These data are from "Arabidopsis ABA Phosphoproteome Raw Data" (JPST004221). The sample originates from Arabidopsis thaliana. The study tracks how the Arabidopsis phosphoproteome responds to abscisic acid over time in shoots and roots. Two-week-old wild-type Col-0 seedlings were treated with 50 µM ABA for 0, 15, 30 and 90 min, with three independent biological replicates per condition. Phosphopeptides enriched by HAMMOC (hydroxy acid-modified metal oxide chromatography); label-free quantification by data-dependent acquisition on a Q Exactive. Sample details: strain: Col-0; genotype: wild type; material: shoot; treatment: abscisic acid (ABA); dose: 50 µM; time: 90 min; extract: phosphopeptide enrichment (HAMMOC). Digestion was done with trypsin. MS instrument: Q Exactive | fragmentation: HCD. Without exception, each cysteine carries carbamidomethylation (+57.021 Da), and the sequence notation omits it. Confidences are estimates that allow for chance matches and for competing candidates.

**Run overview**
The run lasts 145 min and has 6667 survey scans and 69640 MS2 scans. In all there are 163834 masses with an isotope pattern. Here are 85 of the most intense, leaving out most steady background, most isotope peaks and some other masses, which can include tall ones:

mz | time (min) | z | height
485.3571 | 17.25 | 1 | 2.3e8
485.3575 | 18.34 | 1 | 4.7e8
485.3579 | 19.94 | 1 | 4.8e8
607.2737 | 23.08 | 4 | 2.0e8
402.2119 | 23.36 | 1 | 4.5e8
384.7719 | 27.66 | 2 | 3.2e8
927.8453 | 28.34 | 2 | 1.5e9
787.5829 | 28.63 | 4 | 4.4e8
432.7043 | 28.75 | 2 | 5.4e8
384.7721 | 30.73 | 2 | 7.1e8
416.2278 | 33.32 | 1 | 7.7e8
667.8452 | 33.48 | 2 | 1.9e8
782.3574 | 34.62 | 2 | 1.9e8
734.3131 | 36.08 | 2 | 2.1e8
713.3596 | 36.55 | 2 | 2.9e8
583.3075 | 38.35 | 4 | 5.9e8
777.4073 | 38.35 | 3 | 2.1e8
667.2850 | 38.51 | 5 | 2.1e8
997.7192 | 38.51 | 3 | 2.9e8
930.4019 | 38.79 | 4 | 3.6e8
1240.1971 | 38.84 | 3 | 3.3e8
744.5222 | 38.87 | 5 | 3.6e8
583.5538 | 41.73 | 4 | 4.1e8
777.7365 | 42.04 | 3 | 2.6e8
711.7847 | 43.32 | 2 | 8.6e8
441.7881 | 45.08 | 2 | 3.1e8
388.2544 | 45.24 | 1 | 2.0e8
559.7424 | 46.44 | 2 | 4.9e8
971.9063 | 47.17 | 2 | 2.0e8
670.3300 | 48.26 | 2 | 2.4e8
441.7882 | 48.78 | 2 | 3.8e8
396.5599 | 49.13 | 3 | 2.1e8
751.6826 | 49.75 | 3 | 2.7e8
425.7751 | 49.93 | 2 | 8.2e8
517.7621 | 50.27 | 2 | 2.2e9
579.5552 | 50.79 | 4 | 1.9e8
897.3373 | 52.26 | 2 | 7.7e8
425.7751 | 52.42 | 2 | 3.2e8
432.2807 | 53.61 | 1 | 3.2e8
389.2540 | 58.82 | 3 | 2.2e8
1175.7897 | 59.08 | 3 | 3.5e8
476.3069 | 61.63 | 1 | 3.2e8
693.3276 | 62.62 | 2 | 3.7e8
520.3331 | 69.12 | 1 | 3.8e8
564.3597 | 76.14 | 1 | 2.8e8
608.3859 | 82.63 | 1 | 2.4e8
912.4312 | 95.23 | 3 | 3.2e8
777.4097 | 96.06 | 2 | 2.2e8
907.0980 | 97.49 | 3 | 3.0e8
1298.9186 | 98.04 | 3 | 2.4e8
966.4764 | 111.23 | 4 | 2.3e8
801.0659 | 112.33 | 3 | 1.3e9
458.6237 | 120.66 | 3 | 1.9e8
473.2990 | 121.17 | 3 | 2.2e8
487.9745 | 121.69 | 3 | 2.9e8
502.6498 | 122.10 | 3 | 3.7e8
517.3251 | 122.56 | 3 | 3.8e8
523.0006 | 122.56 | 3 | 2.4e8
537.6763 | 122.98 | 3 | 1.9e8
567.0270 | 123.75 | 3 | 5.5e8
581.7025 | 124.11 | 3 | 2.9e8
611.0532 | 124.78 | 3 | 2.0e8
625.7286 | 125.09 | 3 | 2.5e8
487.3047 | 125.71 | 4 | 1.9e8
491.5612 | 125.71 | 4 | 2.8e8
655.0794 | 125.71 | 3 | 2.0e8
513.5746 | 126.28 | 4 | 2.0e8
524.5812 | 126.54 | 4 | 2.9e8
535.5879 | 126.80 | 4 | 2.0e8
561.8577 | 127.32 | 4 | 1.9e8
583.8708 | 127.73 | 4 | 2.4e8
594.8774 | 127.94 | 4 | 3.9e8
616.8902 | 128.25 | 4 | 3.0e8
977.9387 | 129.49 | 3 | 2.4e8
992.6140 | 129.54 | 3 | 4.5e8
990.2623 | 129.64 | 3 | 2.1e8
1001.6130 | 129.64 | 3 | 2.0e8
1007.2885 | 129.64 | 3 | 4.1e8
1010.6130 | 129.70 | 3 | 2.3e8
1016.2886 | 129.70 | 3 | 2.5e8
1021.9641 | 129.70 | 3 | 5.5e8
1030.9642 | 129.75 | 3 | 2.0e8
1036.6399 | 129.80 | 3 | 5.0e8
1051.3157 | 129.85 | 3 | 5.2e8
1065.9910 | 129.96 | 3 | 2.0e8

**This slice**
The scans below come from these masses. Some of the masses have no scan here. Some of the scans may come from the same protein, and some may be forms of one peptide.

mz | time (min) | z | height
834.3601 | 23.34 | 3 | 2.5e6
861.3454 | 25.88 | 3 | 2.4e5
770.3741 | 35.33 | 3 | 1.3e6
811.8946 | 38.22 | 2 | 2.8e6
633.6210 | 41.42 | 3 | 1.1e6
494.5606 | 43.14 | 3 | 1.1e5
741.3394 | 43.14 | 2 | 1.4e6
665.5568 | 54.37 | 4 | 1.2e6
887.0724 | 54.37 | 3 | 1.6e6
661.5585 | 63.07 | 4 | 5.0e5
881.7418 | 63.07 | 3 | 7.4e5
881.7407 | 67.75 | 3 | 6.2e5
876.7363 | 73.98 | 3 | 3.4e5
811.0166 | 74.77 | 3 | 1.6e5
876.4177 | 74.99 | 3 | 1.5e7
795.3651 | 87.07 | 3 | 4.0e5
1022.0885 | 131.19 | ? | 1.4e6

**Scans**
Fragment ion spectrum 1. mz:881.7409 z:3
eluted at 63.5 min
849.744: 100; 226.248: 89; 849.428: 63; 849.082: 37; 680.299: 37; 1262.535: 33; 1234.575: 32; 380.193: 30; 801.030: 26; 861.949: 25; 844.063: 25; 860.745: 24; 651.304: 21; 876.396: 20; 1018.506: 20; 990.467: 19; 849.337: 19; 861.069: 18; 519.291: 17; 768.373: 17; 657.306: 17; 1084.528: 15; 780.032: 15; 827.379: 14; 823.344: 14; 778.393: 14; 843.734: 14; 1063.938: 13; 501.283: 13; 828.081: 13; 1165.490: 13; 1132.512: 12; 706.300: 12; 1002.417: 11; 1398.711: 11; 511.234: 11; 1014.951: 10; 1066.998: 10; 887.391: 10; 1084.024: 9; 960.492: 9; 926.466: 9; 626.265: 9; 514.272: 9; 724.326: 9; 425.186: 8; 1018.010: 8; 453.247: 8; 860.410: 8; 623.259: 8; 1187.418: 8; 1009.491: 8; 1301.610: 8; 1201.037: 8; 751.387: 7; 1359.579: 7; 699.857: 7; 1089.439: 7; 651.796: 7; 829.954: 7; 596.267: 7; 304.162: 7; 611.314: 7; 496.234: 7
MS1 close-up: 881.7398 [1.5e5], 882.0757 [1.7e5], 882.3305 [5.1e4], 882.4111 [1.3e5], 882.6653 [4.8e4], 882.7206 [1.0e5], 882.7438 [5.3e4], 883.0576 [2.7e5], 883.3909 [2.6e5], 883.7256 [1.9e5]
ID: IEHMDAGS[Phospho]PARPTPIPNGIEAM[Oxidation]SR (90%)
From: Topless-related protein 2 (TPR2, Q9LRZ0)
Peak annotations: y9 at 990.467 | y13 at 1398.711 | y13^2 at 699.857 | y16^2 at 861.949 | y19^2 at 1009.491 | y20^2 at 1066.998 | y21^2 at 1132.512 | y22^2 at 1201.037 | y22^3 at 801.030 | b3 at 380.193 | b4 at 511.234 | b5 at 626.265 | b11^2 at 623.259 | b15^2 at 827.379 | y8-NH3 at 876.396 | y9-CH4SO at 926.466 | y16-CH4SO^2 at 829.954 | y19-H3PO4^2 at 960.492 | y20-H3PO4^2 at 1018.010 | b8-H3PO4 at 823.344 | b15-H3PO4^2 at 778.393 | parent-H3PO4^3 at 849.082 | parent-CH4SO^3 at 860.410 | parent-CH4SO^3 iso1 at 860.745 | y20-H3PO4^2 iso1 at 1018.506

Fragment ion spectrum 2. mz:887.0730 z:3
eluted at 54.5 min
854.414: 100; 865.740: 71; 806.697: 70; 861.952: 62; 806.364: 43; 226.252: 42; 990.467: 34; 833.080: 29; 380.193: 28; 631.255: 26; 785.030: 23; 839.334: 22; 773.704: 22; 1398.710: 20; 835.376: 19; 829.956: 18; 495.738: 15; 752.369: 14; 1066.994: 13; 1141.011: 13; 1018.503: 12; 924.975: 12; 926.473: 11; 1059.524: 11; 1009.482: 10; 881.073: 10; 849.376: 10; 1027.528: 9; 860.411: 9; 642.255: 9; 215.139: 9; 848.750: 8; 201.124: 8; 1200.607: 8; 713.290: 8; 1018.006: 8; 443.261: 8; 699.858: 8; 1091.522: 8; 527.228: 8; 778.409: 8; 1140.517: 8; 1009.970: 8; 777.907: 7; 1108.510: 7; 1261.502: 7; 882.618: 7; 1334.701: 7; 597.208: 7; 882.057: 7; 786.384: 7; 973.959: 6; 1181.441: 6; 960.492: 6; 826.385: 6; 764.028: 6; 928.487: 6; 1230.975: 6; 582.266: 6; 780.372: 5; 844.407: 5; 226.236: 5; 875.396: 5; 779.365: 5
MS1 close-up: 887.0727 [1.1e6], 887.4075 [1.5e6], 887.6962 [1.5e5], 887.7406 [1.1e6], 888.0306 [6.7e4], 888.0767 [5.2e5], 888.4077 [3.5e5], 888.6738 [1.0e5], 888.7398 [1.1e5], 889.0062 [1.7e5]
Relative to scan 1, this peptide measures about 16.00 Da heavier. Shared peaks include scan 1's b3, y9, y13, y13^2, y16^2, y19^2 and y20^2. Shifted by that mass, divided by the ion's charge: scan 1's b4 to 527.228, b5 to 642.255, b11^2 to 631.255, b15^2 to 835.376, y21^2 to 1140.517.
ID: IEHM[Oxidation]DAGS[Phospho]PARPTPIPNGIEAM[Oxidation]SR (90%)
From: Topless-related protein 2 (TPR2, Q9LRZ0)
Peak annotations: y7 at 779.365 | y9 at 990.467 | y9^2 at 495.738 | y11 at 1200.607 | y13 at 1398.710 | y13^2 at 699.858 | y14^2 at 777.907 | y16^2 at 861.952 | y18^2 at 973.959 | y19^2 at 1009.482 | y20^2 at 1066.994 | y21^2 at 1140.517 | y22^3 at 806.364 | y23^3 at 849.376 | b3 at 380.193 | b4 at 527.228 | b5 at 642.255 | b6 at 713.290 | b11 at 1261.502 | b11^2 at 631.255 | b15^2 at 835.376 | y9-CH4SO at 926.473 | y13-CH4SO at 1334.701 | y16-CH4SO^2 at 829.956 | y18-H3PO4^2 at 924.975 | y19-H3PO4^2 at 960.492 | y20-H3PO4^2 at 1018.006 | y21-H3PO4^2 at 1091.522 | y21-CH4SO^2 at 1108.510 | b8-H3PO4 at 839.334 | b11-H3PO4^2 at 582.266 | b15-H3PO4^2 at 786.384 | a2 at 215.139 | parent-H3PO4^3 at 854.414 | parent-CH4SO^3 at 865.740 | parent-H2O^3 at 881.073 | y14^2 iso1 at 778.409 | y22^3 iso1 at 806.697 | y20-H3PO4^2 iso1 at 1018.503 | y21^2 iso1 at 1141.011

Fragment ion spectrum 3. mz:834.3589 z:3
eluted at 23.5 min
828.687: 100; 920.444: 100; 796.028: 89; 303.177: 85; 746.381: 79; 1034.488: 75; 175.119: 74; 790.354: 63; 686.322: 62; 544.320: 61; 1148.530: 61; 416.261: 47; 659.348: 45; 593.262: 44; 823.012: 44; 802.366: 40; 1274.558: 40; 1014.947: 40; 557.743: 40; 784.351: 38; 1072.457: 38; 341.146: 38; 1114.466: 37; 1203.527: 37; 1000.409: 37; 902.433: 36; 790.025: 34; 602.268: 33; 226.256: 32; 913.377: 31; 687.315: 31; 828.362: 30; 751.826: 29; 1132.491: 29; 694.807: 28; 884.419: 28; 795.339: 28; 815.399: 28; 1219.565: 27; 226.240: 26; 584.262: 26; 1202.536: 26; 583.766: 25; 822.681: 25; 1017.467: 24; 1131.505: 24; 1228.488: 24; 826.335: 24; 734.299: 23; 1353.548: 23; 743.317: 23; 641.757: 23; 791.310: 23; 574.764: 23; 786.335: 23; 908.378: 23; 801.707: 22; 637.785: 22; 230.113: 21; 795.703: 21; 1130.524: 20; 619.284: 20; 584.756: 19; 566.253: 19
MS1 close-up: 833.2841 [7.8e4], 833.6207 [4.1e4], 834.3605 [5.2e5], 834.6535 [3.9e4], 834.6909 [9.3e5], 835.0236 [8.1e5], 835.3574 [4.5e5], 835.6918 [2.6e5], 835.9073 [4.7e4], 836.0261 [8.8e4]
ID: AGTENGRPSS[Phospho]SSAANNSSSDQIQR (30%); or AGTENGRPSSS[Phospho]SAANNSSSDQIQR (30%); or AGTENGRPS[Phospho]SSSAANNSSSDQIQR (25%); or AGTENGRPSSSS[Phospho]AANNSSSDQIQR (10%)
From: Topless-related protein 2 (TPR2, Q9LRZ0)
Peak annotations (first sequence): y1 at 175.119 | y2 at 303.177 | y3 at 416.261 | y4 at 544.320 | y5 at 659.348 | y6 at 746.381 | y8 at 920.444 | y9 at 1034.488 | y10 at 1148.530 | y10^2 at 574.764 | y11 at 1219.565 | y17^2 at 908.378 | y19^2 at 1014.947 | b3 at 230.113 | b7 at 686.322 | b13^2 at 641.757 | b14 at 1353.548 | b15^2 at 734.299 | y7-H2O at 815.399 | y8-H2O at 902.433 | y9-NH3 at 1017.467 | y10-H2O at 1130.524 | y10-NH3 at 1131.505 | y10-NH3^2 at 566.253 | y11-NH3 at 1202.536 | b4-H2O at 341.146 | parent-H3PO4^3 at 801.707 | parent-H2O^3 at 828.362 | parent-NH3^3 at 828.687

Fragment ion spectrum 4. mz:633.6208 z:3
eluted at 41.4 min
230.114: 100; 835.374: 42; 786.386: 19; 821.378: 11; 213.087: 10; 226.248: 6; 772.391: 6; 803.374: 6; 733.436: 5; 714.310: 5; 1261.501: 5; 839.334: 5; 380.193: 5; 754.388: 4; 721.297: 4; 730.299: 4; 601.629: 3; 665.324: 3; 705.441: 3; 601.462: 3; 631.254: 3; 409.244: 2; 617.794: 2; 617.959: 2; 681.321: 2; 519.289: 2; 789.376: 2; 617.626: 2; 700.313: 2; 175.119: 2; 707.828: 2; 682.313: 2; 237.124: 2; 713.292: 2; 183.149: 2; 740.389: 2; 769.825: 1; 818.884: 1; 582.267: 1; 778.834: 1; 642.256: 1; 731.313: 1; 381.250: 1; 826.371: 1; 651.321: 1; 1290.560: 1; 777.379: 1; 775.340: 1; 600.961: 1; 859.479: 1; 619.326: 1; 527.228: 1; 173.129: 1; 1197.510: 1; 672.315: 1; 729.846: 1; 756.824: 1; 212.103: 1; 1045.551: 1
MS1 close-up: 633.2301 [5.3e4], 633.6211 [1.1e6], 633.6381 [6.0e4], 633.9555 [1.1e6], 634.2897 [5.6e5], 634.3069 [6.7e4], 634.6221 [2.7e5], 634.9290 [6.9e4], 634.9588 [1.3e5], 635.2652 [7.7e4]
Against scan 2, this peptide measures about 760.36 Da lighter. The peaks in common include that scan's b3, b4, b5, b6, b11, b11^2 and b15^2. Moved by the same mass: that scan's y9 to 230.114 (y2 here).
ID: IEHM[Oxidation]DAGS[Phospho]PARPTPIPN (99%)
From: Topless-related protein 2 (TPR2, Q9LRZ0)
Peak annotations: y2 at 230.114 | b3 at 380.193 | b4 at 527.228 | b5 at 642.256 | b6 at 713.292 | b11 at 1261.501 | b11^2 at 631.254 | b13^2 at 730.299 | b14^2 at 778.834 | b15^2 at 835.374 | y2-H2O at 212.103 | y2-NH3 at 213.087 | b8-H3PO4 at 839.334 | b11-CH4SO at 1197.510 | b11-H3PO4^2 at 582.267 | b13-H3PO4^2 at 681.321 | b13-H2O^2 at 721.297 | b14-H3PO4^2 at 729.846 | b14-H2O^2 at 769.825 | b15-H3PO4^2 at 786.386 | b15-H2O^2 at 826.371 | parent-H3PO4^3 at 600.961 | int(PTPI) at 409.244

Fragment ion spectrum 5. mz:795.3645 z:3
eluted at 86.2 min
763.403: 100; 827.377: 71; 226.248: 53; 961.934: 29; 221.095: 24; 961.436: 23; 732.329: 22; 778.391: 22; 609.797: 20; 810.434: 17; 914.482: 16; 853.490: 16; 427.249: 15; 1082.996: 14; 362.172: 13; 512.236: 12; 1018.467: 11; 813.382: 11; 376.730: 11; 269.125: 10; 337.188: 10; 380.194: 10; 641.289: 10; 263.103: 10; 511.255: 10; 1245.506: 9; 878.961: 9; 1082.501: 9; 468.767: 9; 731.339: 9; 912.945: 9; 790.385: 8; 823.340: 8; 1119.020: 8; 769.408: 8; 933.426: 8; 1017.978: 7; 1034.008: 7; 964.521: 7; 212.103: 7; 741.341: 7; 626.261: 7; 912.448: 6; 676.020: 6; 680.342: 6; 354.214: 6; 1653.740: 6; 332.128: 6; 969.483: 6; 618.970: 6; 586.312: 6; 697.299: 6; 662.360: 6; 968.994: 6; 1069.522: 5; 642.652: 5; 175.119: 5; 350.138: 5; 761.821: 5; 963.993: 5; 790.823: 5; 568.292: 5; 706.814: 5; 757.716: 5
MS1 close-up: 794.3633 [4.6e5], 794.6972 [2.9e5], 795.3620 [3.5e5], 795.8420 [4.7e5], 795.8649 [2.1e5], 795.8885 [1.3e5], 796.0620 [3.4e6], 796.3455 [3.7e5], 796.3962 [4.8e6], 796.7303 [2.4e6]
Relative to scan 1, this peptide measures about 259.13 Da lighter. Shared peaks include scan 1's b3, b5 and b15^2. Moved by the same mass: that scan's y9 to 731.339 (y7 here).
ID: IEHMDAGS[Phospho]PARPTPIPNGIEAM (85%); or IEHMDAGSPARPT[Phospho]PIPNGIEAM (5%)
From: Topless-related protein 2 (TPR2, Q9LRZ0)
Peak annotations (first sequence): y2 at 221.095 | y3 at 350.138 | y7 at 731.339 | b3 at 380.194 | b5 at 626.261 | b6 at 697.299 | b11 at 1245.506 | b15 at 1653.740 | b15^2 at 827.377 | b18^2 at 961.436 | b19^2 at 1017.978 | b20^2 at 1082.501 | y3-H2O at 332.128 | b8-H3PO4 at 823.340 | b15-H3PO4^2 at 778.391 | b18-H3PO4^2 at 912.448 | b19-H3PO4^2 at 968.994 | int(PNG) at 269.125 | int(PNGIE) at 511.255 | b18-H3PO4^2 iso1 at 912.945 | b18^2 iso1 at 961.934 | b20^2 iso1 at 1082.996

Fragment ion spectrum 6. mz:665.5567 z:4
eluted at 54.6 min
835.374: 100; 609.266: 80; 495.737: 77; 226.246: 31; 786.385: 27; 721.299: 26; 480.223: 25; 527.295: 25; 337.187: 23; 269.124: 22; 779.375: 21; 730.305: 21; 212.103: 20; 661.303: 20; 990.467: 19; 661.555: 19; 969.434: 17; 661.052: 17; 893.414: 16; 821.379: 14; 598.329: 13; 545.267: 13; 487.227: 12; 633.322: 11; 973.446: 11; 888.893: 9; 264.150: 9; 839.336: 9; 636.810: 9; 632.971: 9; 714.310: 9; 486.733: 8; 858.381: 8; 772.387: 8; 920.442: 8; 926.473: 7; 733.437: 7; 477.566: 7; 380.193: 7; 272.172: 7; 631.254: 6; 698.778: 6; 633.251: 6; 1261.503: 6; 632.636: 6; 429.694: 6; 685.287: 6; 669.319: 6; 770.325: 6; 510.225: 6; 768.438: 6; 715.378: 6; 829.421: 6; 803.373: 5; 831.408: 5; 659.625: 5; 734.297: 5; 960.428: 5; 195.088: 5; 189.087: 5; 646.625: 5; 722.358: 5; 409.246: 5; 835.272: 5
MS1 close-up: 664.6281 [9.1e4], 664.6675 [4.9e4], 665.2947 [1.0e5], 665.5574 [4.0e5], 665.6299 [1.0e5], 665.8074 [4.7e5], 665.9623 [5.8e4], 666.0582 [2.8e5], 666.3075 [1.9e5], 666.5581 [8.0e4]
Same neutral mass as scan 2, in a different charge state and at about the same time. The peaks in common include scan 2's b3, b11, b11^2, b15^2, y7, y9 and y9^2.
ID: IEHM[Oxidation]DAGS[Phospho]PARPTPIPNGIEAM[Oxidation]SR (90%)
From: Topless-related protein 2 (TPR2, Q9LRZ0)
Peak annotations: y4 at 480.223 | y5 at 609.266 | y6 at 722.358 | y7 at 779.375 | y8 at 893.414 | y9 at 990.467 | y9^2 at 495.737 | b3 at 380.193 | b11 at 1261.503 | b11^2 at 631.254 | b13^2 at 730.305 | b15^2 at 835.374 | b18^2 at 969.434 | b18^3 at 646.625 | y5-CH4SO at 545.267 | y7-CH4SO at 715.378 | y8-CH4SO at 829.421 | y9-CH4SO at 926.473 | y9-NH3 at 973.446 | y9-H2O^2 at 486.733 | y9-NH3^2 at 487.227 | b8-H3PO4 at 839.336 | b13-H2O^2 at 721.299 | b15-H3PO4^2 at 786.385 | b18-H3PO4^2 at 920.442 | b18-H2O^2 at 960.428 | parent-H2O^4 at 661.052 | parent-NH3^4 at 661.303 | int(PN) at 212.103 | int(PNG) at 269.124 | int(PTPI) at 409.246 | parent-NH3^4 iso1 at 661.555

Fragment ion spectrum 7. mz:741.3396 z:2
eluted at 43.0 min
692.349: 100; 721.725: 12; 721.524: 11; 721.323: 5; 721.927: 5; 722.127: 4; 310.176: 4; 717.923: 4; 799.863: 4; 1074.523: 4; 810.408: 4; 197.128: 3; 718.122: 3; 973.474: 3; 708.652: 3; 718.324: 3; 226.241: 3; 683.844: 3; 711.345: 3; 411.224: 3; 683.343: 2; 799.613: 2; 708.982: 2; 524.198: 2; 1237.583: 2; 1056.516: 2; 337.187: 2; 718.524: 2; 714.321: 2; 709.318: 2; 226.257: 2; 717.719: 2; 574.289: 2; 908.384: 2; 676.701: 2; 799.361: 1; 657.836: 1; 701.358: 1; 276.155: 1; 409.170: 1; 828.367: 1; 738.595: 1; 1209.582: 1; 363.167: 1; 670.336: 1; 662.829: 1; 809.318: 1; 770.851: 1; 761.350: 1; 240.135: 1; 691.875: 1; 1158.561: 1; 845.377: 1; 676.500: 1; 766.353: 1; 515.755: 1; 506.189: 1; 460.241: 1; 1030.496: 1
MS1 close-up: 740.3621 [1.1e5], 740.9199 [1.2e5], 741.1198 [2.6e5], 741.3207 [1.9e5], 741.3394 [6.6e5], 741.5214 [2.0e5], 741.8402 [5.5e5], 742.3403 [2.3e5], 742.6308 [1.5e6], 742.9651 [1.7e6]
ID: S[Phospho]RAEGVEVYTYK (99%)
From: T22H22.21 protein (T22H22.21, Q9ZVL4)
Peak annotations: y2 at 310.176 | y3 at 411.224 | y4 at 574.289 | y10 at 1158.561 | y11^2 at 657.836 | b7 at 809.318 | b8 at 908.384 | b7-H3PO4 at 711.345 | b8-H3PO4 at 810.408 | b9-H3PO4 at 973.474 | b10-H3PO4 at 1074.523 | b11-H3PO4 at 1237.583 | parent-H3PO4^2 at 692.349

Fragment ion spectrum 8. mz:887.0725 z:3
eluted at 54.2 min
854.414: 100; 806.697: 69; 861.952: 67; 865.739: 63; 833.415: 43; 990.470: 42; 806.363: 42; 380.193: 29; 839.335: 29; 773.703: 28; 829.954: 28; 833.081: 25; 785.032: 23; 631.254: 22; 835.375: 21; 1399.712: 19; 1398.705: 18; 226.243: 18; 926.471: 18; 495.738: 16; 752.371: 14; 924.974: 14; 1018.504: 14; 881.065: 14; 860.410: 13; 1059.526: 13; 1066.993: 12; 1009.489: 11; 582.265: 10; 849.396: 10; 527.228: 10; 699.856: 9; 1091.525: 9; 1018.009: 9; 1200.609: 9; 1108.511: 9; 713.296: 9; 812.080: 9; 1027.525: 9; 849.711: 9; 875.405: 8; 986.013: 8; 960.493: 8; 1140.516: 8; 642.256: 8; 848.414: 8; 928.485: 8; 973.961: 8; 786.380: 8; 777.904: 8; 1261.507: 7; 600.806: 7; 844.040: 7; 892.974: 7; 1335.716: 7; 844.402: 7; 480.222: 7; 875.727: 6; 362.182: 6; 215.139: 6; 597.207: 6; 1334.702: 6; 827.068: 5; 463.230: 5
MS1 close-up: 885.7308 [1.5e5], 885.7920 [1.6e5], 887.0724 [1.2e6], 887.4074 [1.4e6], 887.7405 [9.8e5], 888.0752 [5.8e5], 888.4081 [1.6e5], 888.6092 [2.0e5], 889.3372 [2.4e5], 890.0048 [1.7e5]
The same precursor as scan 2 and at about the same time. Shared peaks include scan 2's y13^2, y14^2, y16^2, y18^2, y19^2, y20^2, y21^2 and y22^3.
ID: IEHM[Oxidation]DAGS[Phospho]PARPTPIPNGIEAM[Oxidation]SR (90%)
From: Topless-related protein 2 (TPR2, Q9LRZ0)
Peak annotations: y4 at 480.222 | y9 at 990.470 | y9^2 at 495.738 | y11 at 1200.609 | y11^2 at 600.806 | y13 at 1398.705 | y13^2 at 699.856 | y14^2 at 777.904 | y16^2 at 861.952 | y18^2 at 973.961 | y19^2 at 1009.489 | y20^2 at 1066.993 | y21^2 at 1140.516 | y22^3 at 806.363 | b3 at 380.193 | b4 at 527.228 | b5 at 642.256 | b6 at 713.296 | b11 at 1261.507 | b11^2 at 631.254 | b15^2 at 835.375 | y8-H2O at 875.405 | y9-CH4SO at 926.471 | y13-CH4SO at 1334.702 | y16-CH4SO^2 at 829.954 | y18-H3PO4^2 at 924.974 | y19-H3PO4^2 at 960.493 | y20-H3PO4^2 at 1018.009 | y21-H3PO4^2 at 1091.525 | y21-CH4SO^2 at 1108.511 | b3-H2O at 362.182 | b4-CH4SO at 463.230 | b8-H3PO4 at 839.335 | b11-H3PO4^2 at 582.265 | b15-H3PO4^2 at 786.380 | a2 at 215.139 | parent-H3PO4^3 at 854.414 | parent-CH4SO^3 at 865.739 | parent-H2O^3 at 881.065 | y22^3 iso1 at 806.697 | y20-H3PO4^2 iso1 at 1018.504 | y13-CH4SO iso1 at 1335.716 | y13 iso1 at 1399.712

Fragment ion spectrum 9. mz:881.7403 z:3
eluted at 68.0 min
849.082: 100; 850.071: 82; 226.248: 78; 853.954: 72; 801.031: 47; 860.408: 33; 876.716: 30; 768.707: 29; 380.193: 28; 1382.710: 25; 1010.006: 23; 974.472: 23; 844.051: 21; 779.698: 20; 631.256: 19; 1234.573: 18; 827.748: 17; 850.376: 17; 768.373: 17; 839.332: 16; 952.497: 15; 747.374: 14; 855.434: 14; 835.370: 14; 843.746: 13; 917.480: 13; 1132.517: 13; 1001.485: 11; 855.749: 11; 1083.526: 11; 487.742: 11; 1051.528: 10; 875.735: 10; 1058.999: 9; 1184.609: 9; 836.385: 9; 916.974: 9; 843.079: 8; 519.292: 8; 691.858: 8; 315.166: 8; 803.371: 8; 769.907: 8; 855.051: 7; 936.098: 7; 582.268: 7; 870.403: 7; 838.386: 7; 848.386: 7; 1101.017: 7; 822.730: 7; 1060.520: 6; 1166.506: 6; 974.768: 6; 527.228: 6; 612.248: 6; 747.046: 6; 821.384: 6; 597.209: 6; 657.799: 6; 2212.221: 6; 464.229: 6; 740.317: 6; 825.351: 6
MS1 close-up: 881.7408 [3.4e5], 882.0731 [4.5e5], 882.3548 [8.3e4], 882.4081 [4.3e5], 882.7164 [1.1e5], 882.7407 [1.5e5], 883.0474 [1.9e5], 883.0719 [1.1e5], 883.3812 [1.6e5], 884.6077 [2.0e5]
Same precursor as scan 1, but 5 min later. A modification may sit on another residue here, which would move the fragments between the two sites. Recurring here: that scan's b3, y21^2 and y22^3.
ID: IEHM[Oxidation]DAGS[Phospho]PARPTPIPNGIEAMSR (90%)
From: Topless-related protein 2 (TPR2, Q9LRZ0)
Peak annotations: y4 at 464.229 | y9 at 974.472 | y9^2 at 487.742 | y11 at 1184.609 | y13 at 1382.710 | y13^2 at 691.858 | y14^2 at 769.907 | y16^2 at 853.954 | y19^2 at 1001.485 | y20^2 at 1058.999 | y21^2 at 1132.517 | y22^3 at 801.031 | y23^3 at 844.051 | b3 at 380.193 | b4 at 527.228 | b11^2 at 631.256 | b15^2 at 835.370 | y18-H3PO4^2 at 916.974 | y19-H3PO4^2 at 952.497 | y20-H3PO4^2 at 1010.006 | y21-H3PO4^2 at 1083.526 | b8-H3PO4 at 839.332 | b11-H3PO4^2 at 582.268 | parent-H3PO4^3 at 849.082 | parent-CH4SO^3 at 860.408 | parent-H2O^3 at 875.735 | y18-H3PO4^2 iso1 at 917.480

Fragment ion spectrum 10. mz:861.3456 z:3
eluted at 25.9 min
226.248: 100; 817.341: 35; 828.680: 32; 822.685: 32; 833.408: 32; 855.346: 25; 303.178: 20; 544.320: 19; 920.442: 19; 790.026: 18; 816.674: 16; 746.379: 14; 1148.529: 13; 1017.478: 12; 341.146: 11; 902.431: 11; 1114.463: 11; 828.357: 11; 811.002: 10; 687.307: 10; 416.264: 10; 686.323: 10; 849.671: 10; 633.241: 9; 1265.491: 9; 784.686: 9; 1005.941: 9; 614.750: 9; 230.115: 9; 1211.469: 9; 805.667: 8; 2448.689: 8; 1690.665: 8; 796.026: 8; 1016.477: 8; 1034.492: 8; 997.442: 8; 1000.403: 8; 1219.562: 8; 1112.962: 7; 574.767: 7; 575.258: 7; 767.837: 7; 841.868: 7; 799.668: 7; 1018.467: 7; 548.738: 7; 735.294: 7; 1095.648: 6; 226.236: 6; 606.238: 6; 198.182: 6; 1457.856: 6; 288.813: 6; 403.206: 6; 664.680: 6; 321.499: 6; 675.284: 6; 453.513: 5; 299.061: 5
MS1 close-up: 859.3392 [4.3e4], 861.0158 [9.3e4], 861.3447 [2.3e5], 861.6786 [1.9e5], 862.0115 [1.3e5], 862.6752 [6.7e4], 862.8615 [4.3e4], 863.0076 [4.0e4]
ID: AGTEN[Deamidated]GRPS[Phospho]S[Phospho]SSAANNSSSDQIQR (85%)
From: Topless-related protein 2 (TPR2, Q9LRZ0)
Peak annotations: y2 at 303.178 | y3 at 416.264 | y4 at 544.320 | y6 at 746.379 | y7 at 833.408 | y8 at 920.442 | y9 at 1034.492 | y10 at 1148.529 | y10^2 at 574.767 | y11 at 1219.562 | b3 at 230.115 | b7 at 687.307 | y8-H2O at 902.431 | y9-H2O at 1016.477 | y19-H3PO4^2 at 1005.941 | b4-H2O at 341.146 | b13-H3PO4 at 1265.491 | b13-H3PO4^2 at 633.241 | parent-H3PO4^3 at 828.680 | parent-H2O^3 at 855.346

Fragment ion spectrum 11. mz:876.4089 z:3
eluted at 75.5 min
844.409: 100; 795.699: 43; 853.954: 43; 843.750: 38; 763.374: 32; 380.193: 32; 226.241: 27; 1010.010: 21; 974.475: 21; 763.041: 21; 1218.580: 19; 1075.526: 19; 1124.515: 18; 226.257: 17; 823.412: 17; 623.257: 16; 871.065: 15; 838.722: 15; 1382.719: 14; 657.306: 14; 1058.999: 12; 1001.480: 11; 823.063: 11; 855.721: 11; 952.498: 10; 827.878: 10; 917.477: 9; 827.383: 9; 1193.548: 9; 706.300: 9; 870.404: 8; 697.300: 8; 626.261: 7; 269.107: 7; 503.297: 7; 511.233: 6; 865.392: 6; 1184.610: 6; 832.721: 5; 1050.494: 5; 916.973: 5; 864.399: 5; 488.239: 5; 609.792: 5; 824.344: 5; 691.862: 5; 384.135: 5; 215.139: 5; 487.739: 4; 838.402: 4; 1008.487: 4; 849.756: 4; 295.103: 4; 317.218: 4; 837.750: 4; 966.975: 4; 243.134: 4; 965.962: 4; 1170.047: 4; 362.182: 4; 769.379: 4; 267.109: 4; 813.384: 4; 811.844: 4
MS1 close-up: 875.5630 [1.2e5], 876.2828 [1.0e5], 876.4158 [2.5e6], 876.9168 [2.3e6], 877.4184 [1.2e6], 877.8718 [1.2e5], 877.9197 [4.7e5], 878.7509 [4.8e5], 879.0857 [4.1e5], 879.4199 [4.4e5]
Against scan 9, the neutral mass is about 15.99 Da lighter. The peaks in common include that scan's y9, y9^2, y11, y13, y13^2, y16^2, y19^2 and y20^2. Shifted by that mass, divided by the ion's charge: that scan's b4 to 511.233, b11^2 to 623.257, b15^2 to 827.383, y21^2 to 1124.515, y22^3 to 795.699.
ID: IEHMDAGS[Phospho]PARPTPIPNGIEAMSR (90%)
From: Topless-related protein 2 (TPR2, Q9LRZ0)
Peak annotations: y7 at 763.374 | y9 at 974.475 | y9^2 at 487.739 | y11 at 1184.610 | y13 at 1382.719 | y13^2 at 691.862 | y16^2 at 853.954 | y18^2 at 965.962 | y19^2 at 1001.480 | y20^2 at 1058.999 | y21^2 at 1124.515 | y22^3 at 795.699 | b2 at 243.134 | b3 at 380.193 | b4 at 511.233 | b5 at 626.261 | b6 at 697.300 | b11^2 at 623.257 | b15^2 at 827.383 | y18-H3PO4^2 at 916.973 | y19-H3PO4^2 at 952.498 | y20-H3PO4^2 at 1010.010 | y20-NH3^2 at 1050.494 | y21-H3PO4^2 at 1075.526 | b3-H2O at 362.182 | a2 at 215.139 | parent-H3PO4^3 at 843.750 | parent-H2O^3 at 870.404 | int(EH) at 267.109 | int(HM) at 269.107 | int(HMD) at 384.135 | y9^2 iso1 at 488.239 | b15^2 iso1 at 827.878 | y18-H3PO4^2 iso1 at 917.477

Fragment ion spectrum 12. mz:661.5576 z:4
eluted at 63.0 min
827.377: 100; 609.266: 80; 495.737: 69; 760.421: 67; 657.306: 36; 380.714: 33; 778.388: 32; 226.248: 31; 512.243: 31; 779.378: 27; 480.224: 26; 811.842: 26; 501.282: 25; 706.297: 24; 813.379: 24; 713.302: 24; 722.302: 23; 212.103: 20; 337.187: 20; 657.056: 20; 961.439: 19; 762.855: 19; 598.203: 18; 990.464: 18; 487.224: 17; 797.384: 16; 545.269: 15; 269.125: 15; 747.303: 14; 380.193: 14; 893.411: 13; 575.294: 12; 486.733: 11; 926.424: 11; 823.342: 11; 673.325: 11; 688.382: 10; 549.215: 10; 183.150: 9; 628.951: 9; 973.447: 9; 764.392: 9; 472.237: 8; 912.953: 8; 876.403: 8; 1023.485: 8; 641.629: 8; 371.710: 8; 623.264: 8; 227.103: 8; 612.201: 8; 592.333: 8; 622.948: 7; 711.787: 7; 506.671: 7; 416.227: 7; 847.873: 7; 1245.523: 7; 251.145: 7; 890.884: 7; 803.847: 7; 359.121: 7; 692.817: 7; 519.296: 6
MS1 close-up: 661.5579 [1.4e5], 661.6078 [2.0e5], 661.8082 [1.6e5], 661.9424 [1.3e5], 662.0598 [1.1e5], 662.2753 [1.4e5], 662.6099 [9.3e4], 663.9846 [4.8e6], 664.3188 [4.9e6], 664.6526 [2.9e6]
The same neutral mass as scan 1, in a different charge state and at about the same time. Recurring here: that scan's b3, b11^2, b15^2 and y9.
ID: IEHMDAGS[Phospho]PARPTPIPNGIEAM[Oxidation]SR (85%)
From: Topless-related protein 2 (TPR2, Q9LRZ0)
Peak annotations: y4 at 480.224 | y5 at 609.266 | y7 at 779.378 | y8 at 893.411 | y9 at 990.464 | y9^2 at 495.737 | y19^3 at 673.325 | b3 at 380.193 | b11 at 1245.523 | b11^2 at 623.264 | b13^2 at 722.302 | b15^2 at 827.377 | b18^2 at 961.439 | y4-CH4SO at 416.227 | y5-CH4SO at 545.269 | y8-NH3 at 876.403 | y9-NH3 at 973.447 | y9-H2O^2 at 486.733 | y9-NH3^2 at 487.224 | b8-H3PO4 at 823.342 | b13-H2O^2 at 713.302 | b15-H3PO4^2 at 778.388 | parent-H2O^4 at 657.056 | parent-NH3^4 at 657.306 | int(PN) at 212.103 | int(PNG) at 269.125

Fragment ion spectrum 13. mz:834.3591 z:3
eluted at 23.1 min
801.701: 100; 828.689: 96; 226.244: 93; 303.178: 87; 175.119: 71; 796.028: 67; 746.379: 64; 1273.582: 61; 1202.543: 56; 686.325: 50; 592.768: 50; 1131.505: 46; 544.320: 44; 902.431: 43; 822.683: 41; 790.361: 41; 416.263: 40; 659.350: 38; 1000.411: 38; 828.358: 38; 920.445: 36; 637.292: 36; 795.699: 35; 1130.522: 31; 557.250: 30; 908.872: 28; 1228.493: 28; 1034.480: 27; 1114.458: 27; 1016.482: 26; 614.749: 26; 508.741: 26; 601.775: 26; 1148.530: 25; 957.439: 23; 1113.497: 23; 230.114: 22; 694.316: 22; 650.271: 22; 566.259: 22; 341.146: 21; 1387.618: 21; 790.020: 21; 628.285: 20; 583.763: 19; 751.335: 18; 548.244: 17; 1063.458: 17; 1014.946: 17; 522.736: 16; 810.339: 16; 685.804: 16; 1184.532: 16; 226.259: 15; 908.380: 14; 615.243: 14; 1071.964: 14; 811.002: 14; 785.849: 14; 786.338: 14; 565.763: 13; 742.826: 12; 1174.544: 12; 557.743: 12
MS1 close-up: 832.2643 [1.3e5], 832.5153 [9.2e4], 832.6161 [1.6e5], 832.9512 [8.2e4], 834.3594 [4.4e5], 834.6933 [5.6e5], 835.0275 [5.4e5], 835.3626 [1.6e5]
Compared with scan 10, this peptide measures about 80.96 Da lighter. The peaks in common include that scan's b3, y2, y3, y4 and y6.
ID: AGTENGRPSSSSAANNSS[Phospho]SDQIQR (60%); or AGTENGRPSSSSAANNS[Phospho]SSDQIQR (30%); or AGTENGRPSSSSAANNSSS[Phospho]DQIQR (10%)
From: Topless-related protein 2 (TPR2, Q9LRZ0)
Peak annotations (first sequence): y1 at 175.119 | y2 at 303.178 | y3 at 416.263 | y4 at 544.320 | y5 at 659.350 | y6 at 746.379 | y8 at 1000.411 | y9 at 1114.458 | y10 at 1228.493 | y10^2 at 614.749 | y11^2 at 650.271 | y17^2 at 908.380 | y19^2 at 1014.946 | y20^2 at 1071.964 | b3 at 230.114 | b7 at 686.325 | b10 at 957.439 | b11^2 at 522.736 | b12 at 1131.505 | b12^2 at 566.259 | b13 at 1202.543 | b13^2 at 601.775 | b14 at 1273.582 | b14^2 at 637.292 | b15 at 1387.618 | b15^2 at 694.316 | b16^2 at 751.335 | y8-H3PO4 at 902.431 | y9-H3PO4 at 1016.482 | y9-H3PO4^2 at 508.741 | y10-H3PO4 at 1130.522 | y10-H3PO4^2 at 565.763 | y20-NH3^2 at 1063.458 | b4-H2O at 341.146 | b12-H2O at 1113.497 | b12-H2O^2 at 557.250 | b12-NH3^2 at 557.743 | b13-H2O at 1184.532 | b13-H2O^2 at 592.768 | b14-H2O^2 at 628.285 | b15-NH3^2 at 685.804 | b16-NH3^2 at 742.826 | b17-H2O^2 at 785.849 | b17-NH3^2 at 786.338 | a13 at 1174.544 | parent-H3PO4^3 at 801.701 | parent-H2O^3 at 828.358 | parent-NH3^3 at 828.689

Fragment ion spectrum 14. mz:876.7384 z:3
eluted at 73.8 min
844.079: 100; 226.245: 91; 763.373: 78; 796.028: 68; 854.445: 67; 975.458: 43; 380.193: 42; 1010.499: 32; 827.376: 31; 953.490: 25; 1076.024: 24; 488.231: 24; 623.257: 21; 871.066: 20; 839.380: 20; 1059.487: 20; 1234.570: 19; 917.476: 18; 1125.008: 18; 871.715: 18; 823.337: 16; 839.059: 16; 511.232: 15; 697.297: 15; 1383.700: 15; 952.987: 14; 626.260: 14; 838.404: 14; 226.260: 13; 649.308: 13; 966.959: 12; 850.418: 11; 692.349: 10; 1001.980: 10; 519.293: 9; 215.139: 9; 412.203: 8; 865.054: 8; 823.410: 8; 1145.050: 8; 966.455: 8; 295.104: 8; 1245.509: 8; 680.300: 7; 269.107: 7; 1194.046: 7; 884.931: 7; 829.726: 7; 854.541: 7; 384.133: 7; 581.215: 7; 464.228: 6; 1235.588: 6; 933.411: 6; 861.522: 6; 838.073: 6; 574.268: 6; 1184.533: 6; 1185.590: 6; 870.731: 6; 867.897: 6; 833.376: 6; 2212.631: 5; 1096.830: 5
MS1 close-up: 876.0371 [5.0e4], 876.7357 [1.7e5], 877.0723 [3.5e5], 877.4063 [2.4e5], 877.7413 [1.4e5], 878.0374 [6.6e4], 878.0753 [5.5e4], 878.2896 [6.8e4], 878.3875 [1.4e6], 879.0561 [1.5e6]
Compared with scan 11, this peptide measures about 0.99 Da heavier. The peaks in common include scan 11's b3, b4, b5, b6, b11^2, b15^2 and y7. Moved by the same mass, divided by the ion's charge: that scan's y9 to 975.458, y9^2 to 488.231, y11 to 1185.590, y13 to 1383.700, y13^2 to 692.349.
ID: IEHMDAGS[Phospho]PARPTPIPN[Deamidated]GIEAMSR (90%)
From: Topless-related protein 2 (TPR2, Q9LRZ0)
Peak annotations: y4 at 464.228 | y7 at 763.373 | y9 at 975.458 | y9^2 at 488.231 | y11 at 1185.590 | y13 at 1383.700 | y13^2 at 692.349 | y16^2 at 854.445 | y18^2 at 966.455 | y19^2 at 1001.980 | y20^2 at 1059.487 | y21^2 at 1125.008 | y22^3 at 796.028 | b3 at 380.193 | b4 at 511.232 | b5 at 626.260 | b6 at 697.297 | b11 at 1245.509 | b11^2 at 623.257 | b15^2 at 827.376 | b17^2 at 933.411 | y19-H3PO4^2 at 952.987 | y20-H3PO4^2 at 1010.499 | y21-H3PO4^2 at 1076.024 | y22-H2O^2 at 1184.533 | b8-H3PO4 at 823.337 | b11-H3PO4^2 at 574.268 | a2 at 215.139 | parent-H3PO4^3 at 844.079 | parent-H2O^3 at 870.731 | parent-NH3^3 at 871.066 | int(HM) at 269.107 | int(HMD) at 384.133 | y19-H3PO4^2 iso1 at 953.490 | y18^2 iso1 at 966.959

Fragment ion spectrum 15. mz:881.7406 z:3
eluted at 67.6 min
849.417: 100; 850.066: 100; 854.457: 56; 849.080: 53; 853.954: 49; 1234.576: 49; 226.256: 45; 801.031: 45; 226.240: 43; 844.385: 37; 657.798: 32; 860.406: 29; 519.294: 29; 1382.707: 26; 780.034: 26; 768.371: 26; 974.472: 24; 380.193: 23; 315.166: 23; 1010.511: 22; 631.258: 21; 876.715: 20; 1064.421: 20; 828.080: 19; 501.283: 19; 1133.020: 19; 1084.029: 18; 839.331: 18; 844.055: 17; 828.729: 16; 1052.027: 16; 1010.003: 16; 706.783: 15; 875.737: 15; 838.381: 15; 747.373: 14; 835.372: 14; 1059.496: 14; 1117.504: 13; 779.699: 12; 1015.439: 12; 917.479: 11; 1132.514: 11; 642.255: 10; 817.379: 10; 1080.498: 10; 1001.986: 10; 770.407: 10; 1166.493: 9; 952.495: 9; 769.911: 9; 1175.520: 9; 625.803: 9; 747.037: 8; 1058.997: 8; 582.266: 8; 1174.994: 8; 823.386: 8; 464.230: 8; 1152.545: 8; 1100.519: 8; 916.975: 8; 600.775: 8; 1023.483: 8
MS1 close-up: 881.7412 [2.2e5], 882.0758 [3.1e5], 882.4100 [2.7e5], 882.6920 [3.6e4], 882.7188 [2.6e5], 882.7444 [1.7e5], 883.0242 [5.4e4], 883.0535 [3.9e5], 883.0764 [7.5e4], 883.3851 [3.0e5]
Same precursor as scan 1, but 4 min later. A modification may sit on another residue here, which would move the fragments between the two sites. The peaks in common include scan 1's b3, y21^2 and y22^3.
ID: IEHM[Oxidation]DAGS[Phospho]PARPTPIPNGIEAMSR (90%)
From: Topless-related protein 2 (TPR2, Q9LRZ0)
Peak annotations: y4 at 464.230 | y9 at 974.472 | y13 at 1382.707 | y14^2 at 769.911 | y16^2 at 853.954 | y20^2 at 1058.997 | y21^2 at 1132.514 | y22^3 at 801.031 | b3 at 380.193 | b5 at 642.255 | b11^2 at 631.258 | b15^2 at 835.372 | y18-H3PO4^2 at 916.975 | y19-H3PO4^2 at 952.495 | y20-H3PO4^2 at 1010.003 | y21-CH4SO^2 at 1100.519 | b8-H3PO4 at 839.331 | b11-H3PO4^2 at 582.266 | b21-NH3^2 at 1117.504 | parent-H3PO4^3 at 849.080 | parent-CH4SO^3 at 860.406 | parent-H2O^3 at 875.737 | y14^2 iso1 at 770.407 | parent-H3PO4^3 iso1 at 849.417 | y16^2 iso1 at 854.457 | y18-H3PO4^2 iso1 at 917.479 | y20-H3PO4^2 iso1 at 1010.511 | y20^2 iso1 at 1059.496 | y21^2 iso1 at 1133.020

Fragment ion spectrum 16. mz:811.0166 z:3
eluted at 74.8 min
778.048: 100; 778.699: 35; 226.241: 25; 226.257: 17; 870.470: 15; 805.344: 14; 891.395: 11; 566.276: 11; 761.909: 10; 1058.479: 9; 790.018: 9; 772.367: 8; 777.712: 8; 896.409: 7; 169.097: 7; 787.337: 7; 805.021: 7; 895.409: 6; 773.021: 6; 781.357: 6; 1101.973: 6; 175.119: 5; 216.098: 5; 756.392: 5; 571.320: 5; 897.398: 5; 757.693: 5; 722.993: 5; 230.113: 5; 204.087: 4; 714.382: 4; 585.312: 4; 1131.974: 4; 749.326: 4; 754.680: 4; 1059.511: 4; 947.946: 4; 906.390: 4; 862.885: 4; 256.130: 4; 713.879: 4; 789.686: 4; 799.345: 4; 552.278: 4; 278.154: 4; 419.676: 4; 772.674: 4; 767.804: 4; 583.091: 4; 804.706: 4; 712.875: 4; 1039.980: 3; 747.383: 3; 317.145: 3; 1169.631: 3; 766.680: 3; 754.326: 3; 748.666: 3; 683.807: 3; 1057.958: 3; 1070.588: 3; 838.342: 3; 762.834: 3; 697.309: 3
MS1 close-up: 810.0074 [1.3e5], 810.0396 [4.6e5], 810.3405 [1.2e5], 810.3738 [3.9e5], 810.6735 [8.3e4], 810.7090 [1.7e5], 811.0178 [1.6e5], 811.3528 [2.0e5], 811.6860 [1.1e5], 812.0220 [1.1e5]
ID: APSNS[Phospho]LGLM[Oxidation]DYQSADHEQLMK (80%); or APS[Phospho]NSLGLM[Oxidation]DYQSADHEQLMK (10%)
From: Topless-related protein 2 (TPR2, Q9LRZ0)
Peak annotations (first sequence): y2 at 278.154 | y14^2 at 862.885 | y15^2 at 891.395 | y16^2 at 947.946 | y19^2 at 1131.974 | y20^3 at 787.337 | b2 at 169.097 | b3 at 256.130 | b6-H3PO4 at 552.278 | parent-CH4SO^3 at 789.686 | parent-NH3^3 at 805.344 | parent-CH4SO^3 iso1 at 790.018

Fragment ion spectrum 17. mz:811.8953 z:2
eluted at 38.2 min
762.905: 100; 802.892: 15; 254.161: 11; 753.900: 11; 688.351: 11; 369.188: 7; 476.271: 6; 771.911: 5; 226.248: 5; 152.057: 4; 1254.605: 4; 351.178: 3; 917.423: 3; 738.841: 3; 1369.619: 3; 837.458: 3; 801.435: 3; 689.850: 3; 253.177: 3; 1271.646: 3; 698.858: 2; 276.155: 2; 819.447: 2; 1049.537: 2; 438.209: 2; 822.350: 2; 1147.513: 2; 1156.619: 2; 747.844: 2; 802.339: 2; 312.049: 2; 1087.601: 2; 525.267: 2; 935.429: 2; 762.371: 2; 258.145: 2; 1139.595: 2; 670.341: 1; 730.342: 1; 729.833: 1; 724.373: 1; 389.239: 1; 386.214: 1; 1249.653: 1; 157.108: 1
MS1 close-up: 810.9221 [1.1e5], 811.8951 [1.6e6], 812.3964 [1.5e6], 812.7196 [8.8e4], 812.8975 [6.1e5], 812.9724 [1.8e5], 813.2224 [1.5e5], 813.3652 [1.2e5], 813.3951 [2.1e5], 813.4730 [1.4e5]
ID: RPDS[Phospho]ASKLPDSLEK (95%)
From: DExH-box ATP-dependent RNA helicase DExH1 (At2g35920, F4ILR7)
Peak annotations: y2 at 276.155 | y3 at 389.239 | y4 at 476.271 | y6 at 688.351 | y7 at 801.435 | y10 at 1087.601 | y11 at 1254.605 | y12 at 1369.619 | b2 at 254.161 | b3 at 369.188 | b7 at 822.350 | b8 at 935.429 | b10 at 1147.513 | b13^2 at 738.841 | y2-H2O at 258.145 | y6-H2O at 670.341 | y11-H3PO4 at 1156.619 | y12-H3PO4 at 1271.646 | b3-H2O at 351.178 | b4-H3PO4 at 438.209 | b7-H3PO4 at 724.373 | b8-H3PO4 at 837.458 | b8-H2O at 917.423 | b10-H3PO4 at 1049.537 | b10-H3PO4^2 at 525.267 | b12-H3PO4 at 1249.653 | b13-H3PO4^2 at 689.850 | b13-H2O^2 at 729.833 | parent-H3PO4^2 at 762.905 | parent-H2O^2 at 802.892

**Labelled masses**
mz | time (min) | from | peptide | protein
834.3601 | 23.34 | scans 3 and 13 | AGTENGRPSSSSAANNSS[Phospho]SDQIQR (site uncertain) | TPR2
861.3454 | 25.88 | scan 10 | AGTEN[Deamidated]GRPS[Phospho]S[Phospho]SSAANNSSSDQIQR | TPR2
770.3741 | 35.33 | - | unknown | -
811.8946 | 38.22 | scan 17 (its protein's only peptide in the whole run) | RPDS[Phospho]ASKLPDSLEK | At2g35920 (rests on one peptide)
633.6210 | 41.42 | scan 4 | IEHM[Oxidation]DAGS[Phospho]PARPTPIPN | TPR2
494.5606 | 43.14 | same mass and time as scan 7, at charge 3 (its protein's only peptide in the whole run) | S[Phospho]RAEGVEVYTYK | T22H22.21 (rests on one peptide)
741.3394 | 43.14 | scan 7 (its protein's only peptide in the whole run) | S[Phospho]RAEGVEVYTYK | T22H22.21 (rests on one peptide)
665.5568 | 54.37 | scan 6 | IEHM[Oxidation]DAGS[Phospho]PARPTPIPNGIEAM[Oxidation]SR | TPR2
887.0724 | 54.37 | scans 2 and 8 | IEHM[Oxidation]DAGS[Phospho]PARPTPIPNGIEAM[Oxidation]SR | TPR2
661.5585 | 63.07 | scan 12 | IEHMDAGS[Phospho]PARPTPIPNGIEAM[Oxidation]SR | TPR2
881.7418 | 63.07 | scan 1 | IEHMDAGS[Phospho]PARPTPIPNGIEAM[Oxidation]SR | TPR2
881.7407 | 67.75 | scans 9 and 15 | IEHM[Oxidation]DAGS[Phospho]PARPTPIPNGIEAMSR | TPR2
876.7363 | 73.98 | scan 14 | IEHMDAGS[Phospho]PARPTPIPN[Deamidated]GIEAMSR | TPR2
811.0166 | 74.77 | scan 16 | APSNS[Phospho]LGLM[Oxidation]DYQSADHEQLMK (site uncertain) | TPR2
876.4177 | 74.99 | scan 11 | IEHMDAGS[Phospho]PARPTPIPNGIEAMSR | TPR2
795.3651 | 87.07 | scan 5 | IEHMDAGS[Phospho]PARPTPIPNGIEAM (site uncertain) | TPR2
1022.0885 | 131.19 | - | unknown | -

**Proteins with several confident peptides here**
- Scans 1, 2, 3, 4, 5, 6, 8, 9, 10, 11, 12, 13, 14, 15 and 16: 5 peptides of Topless-related protein 2 (TPR2, Q9LRZ0). These scans cover residues 290-310, 702-725 and 1108-1131 of its 1131 residues.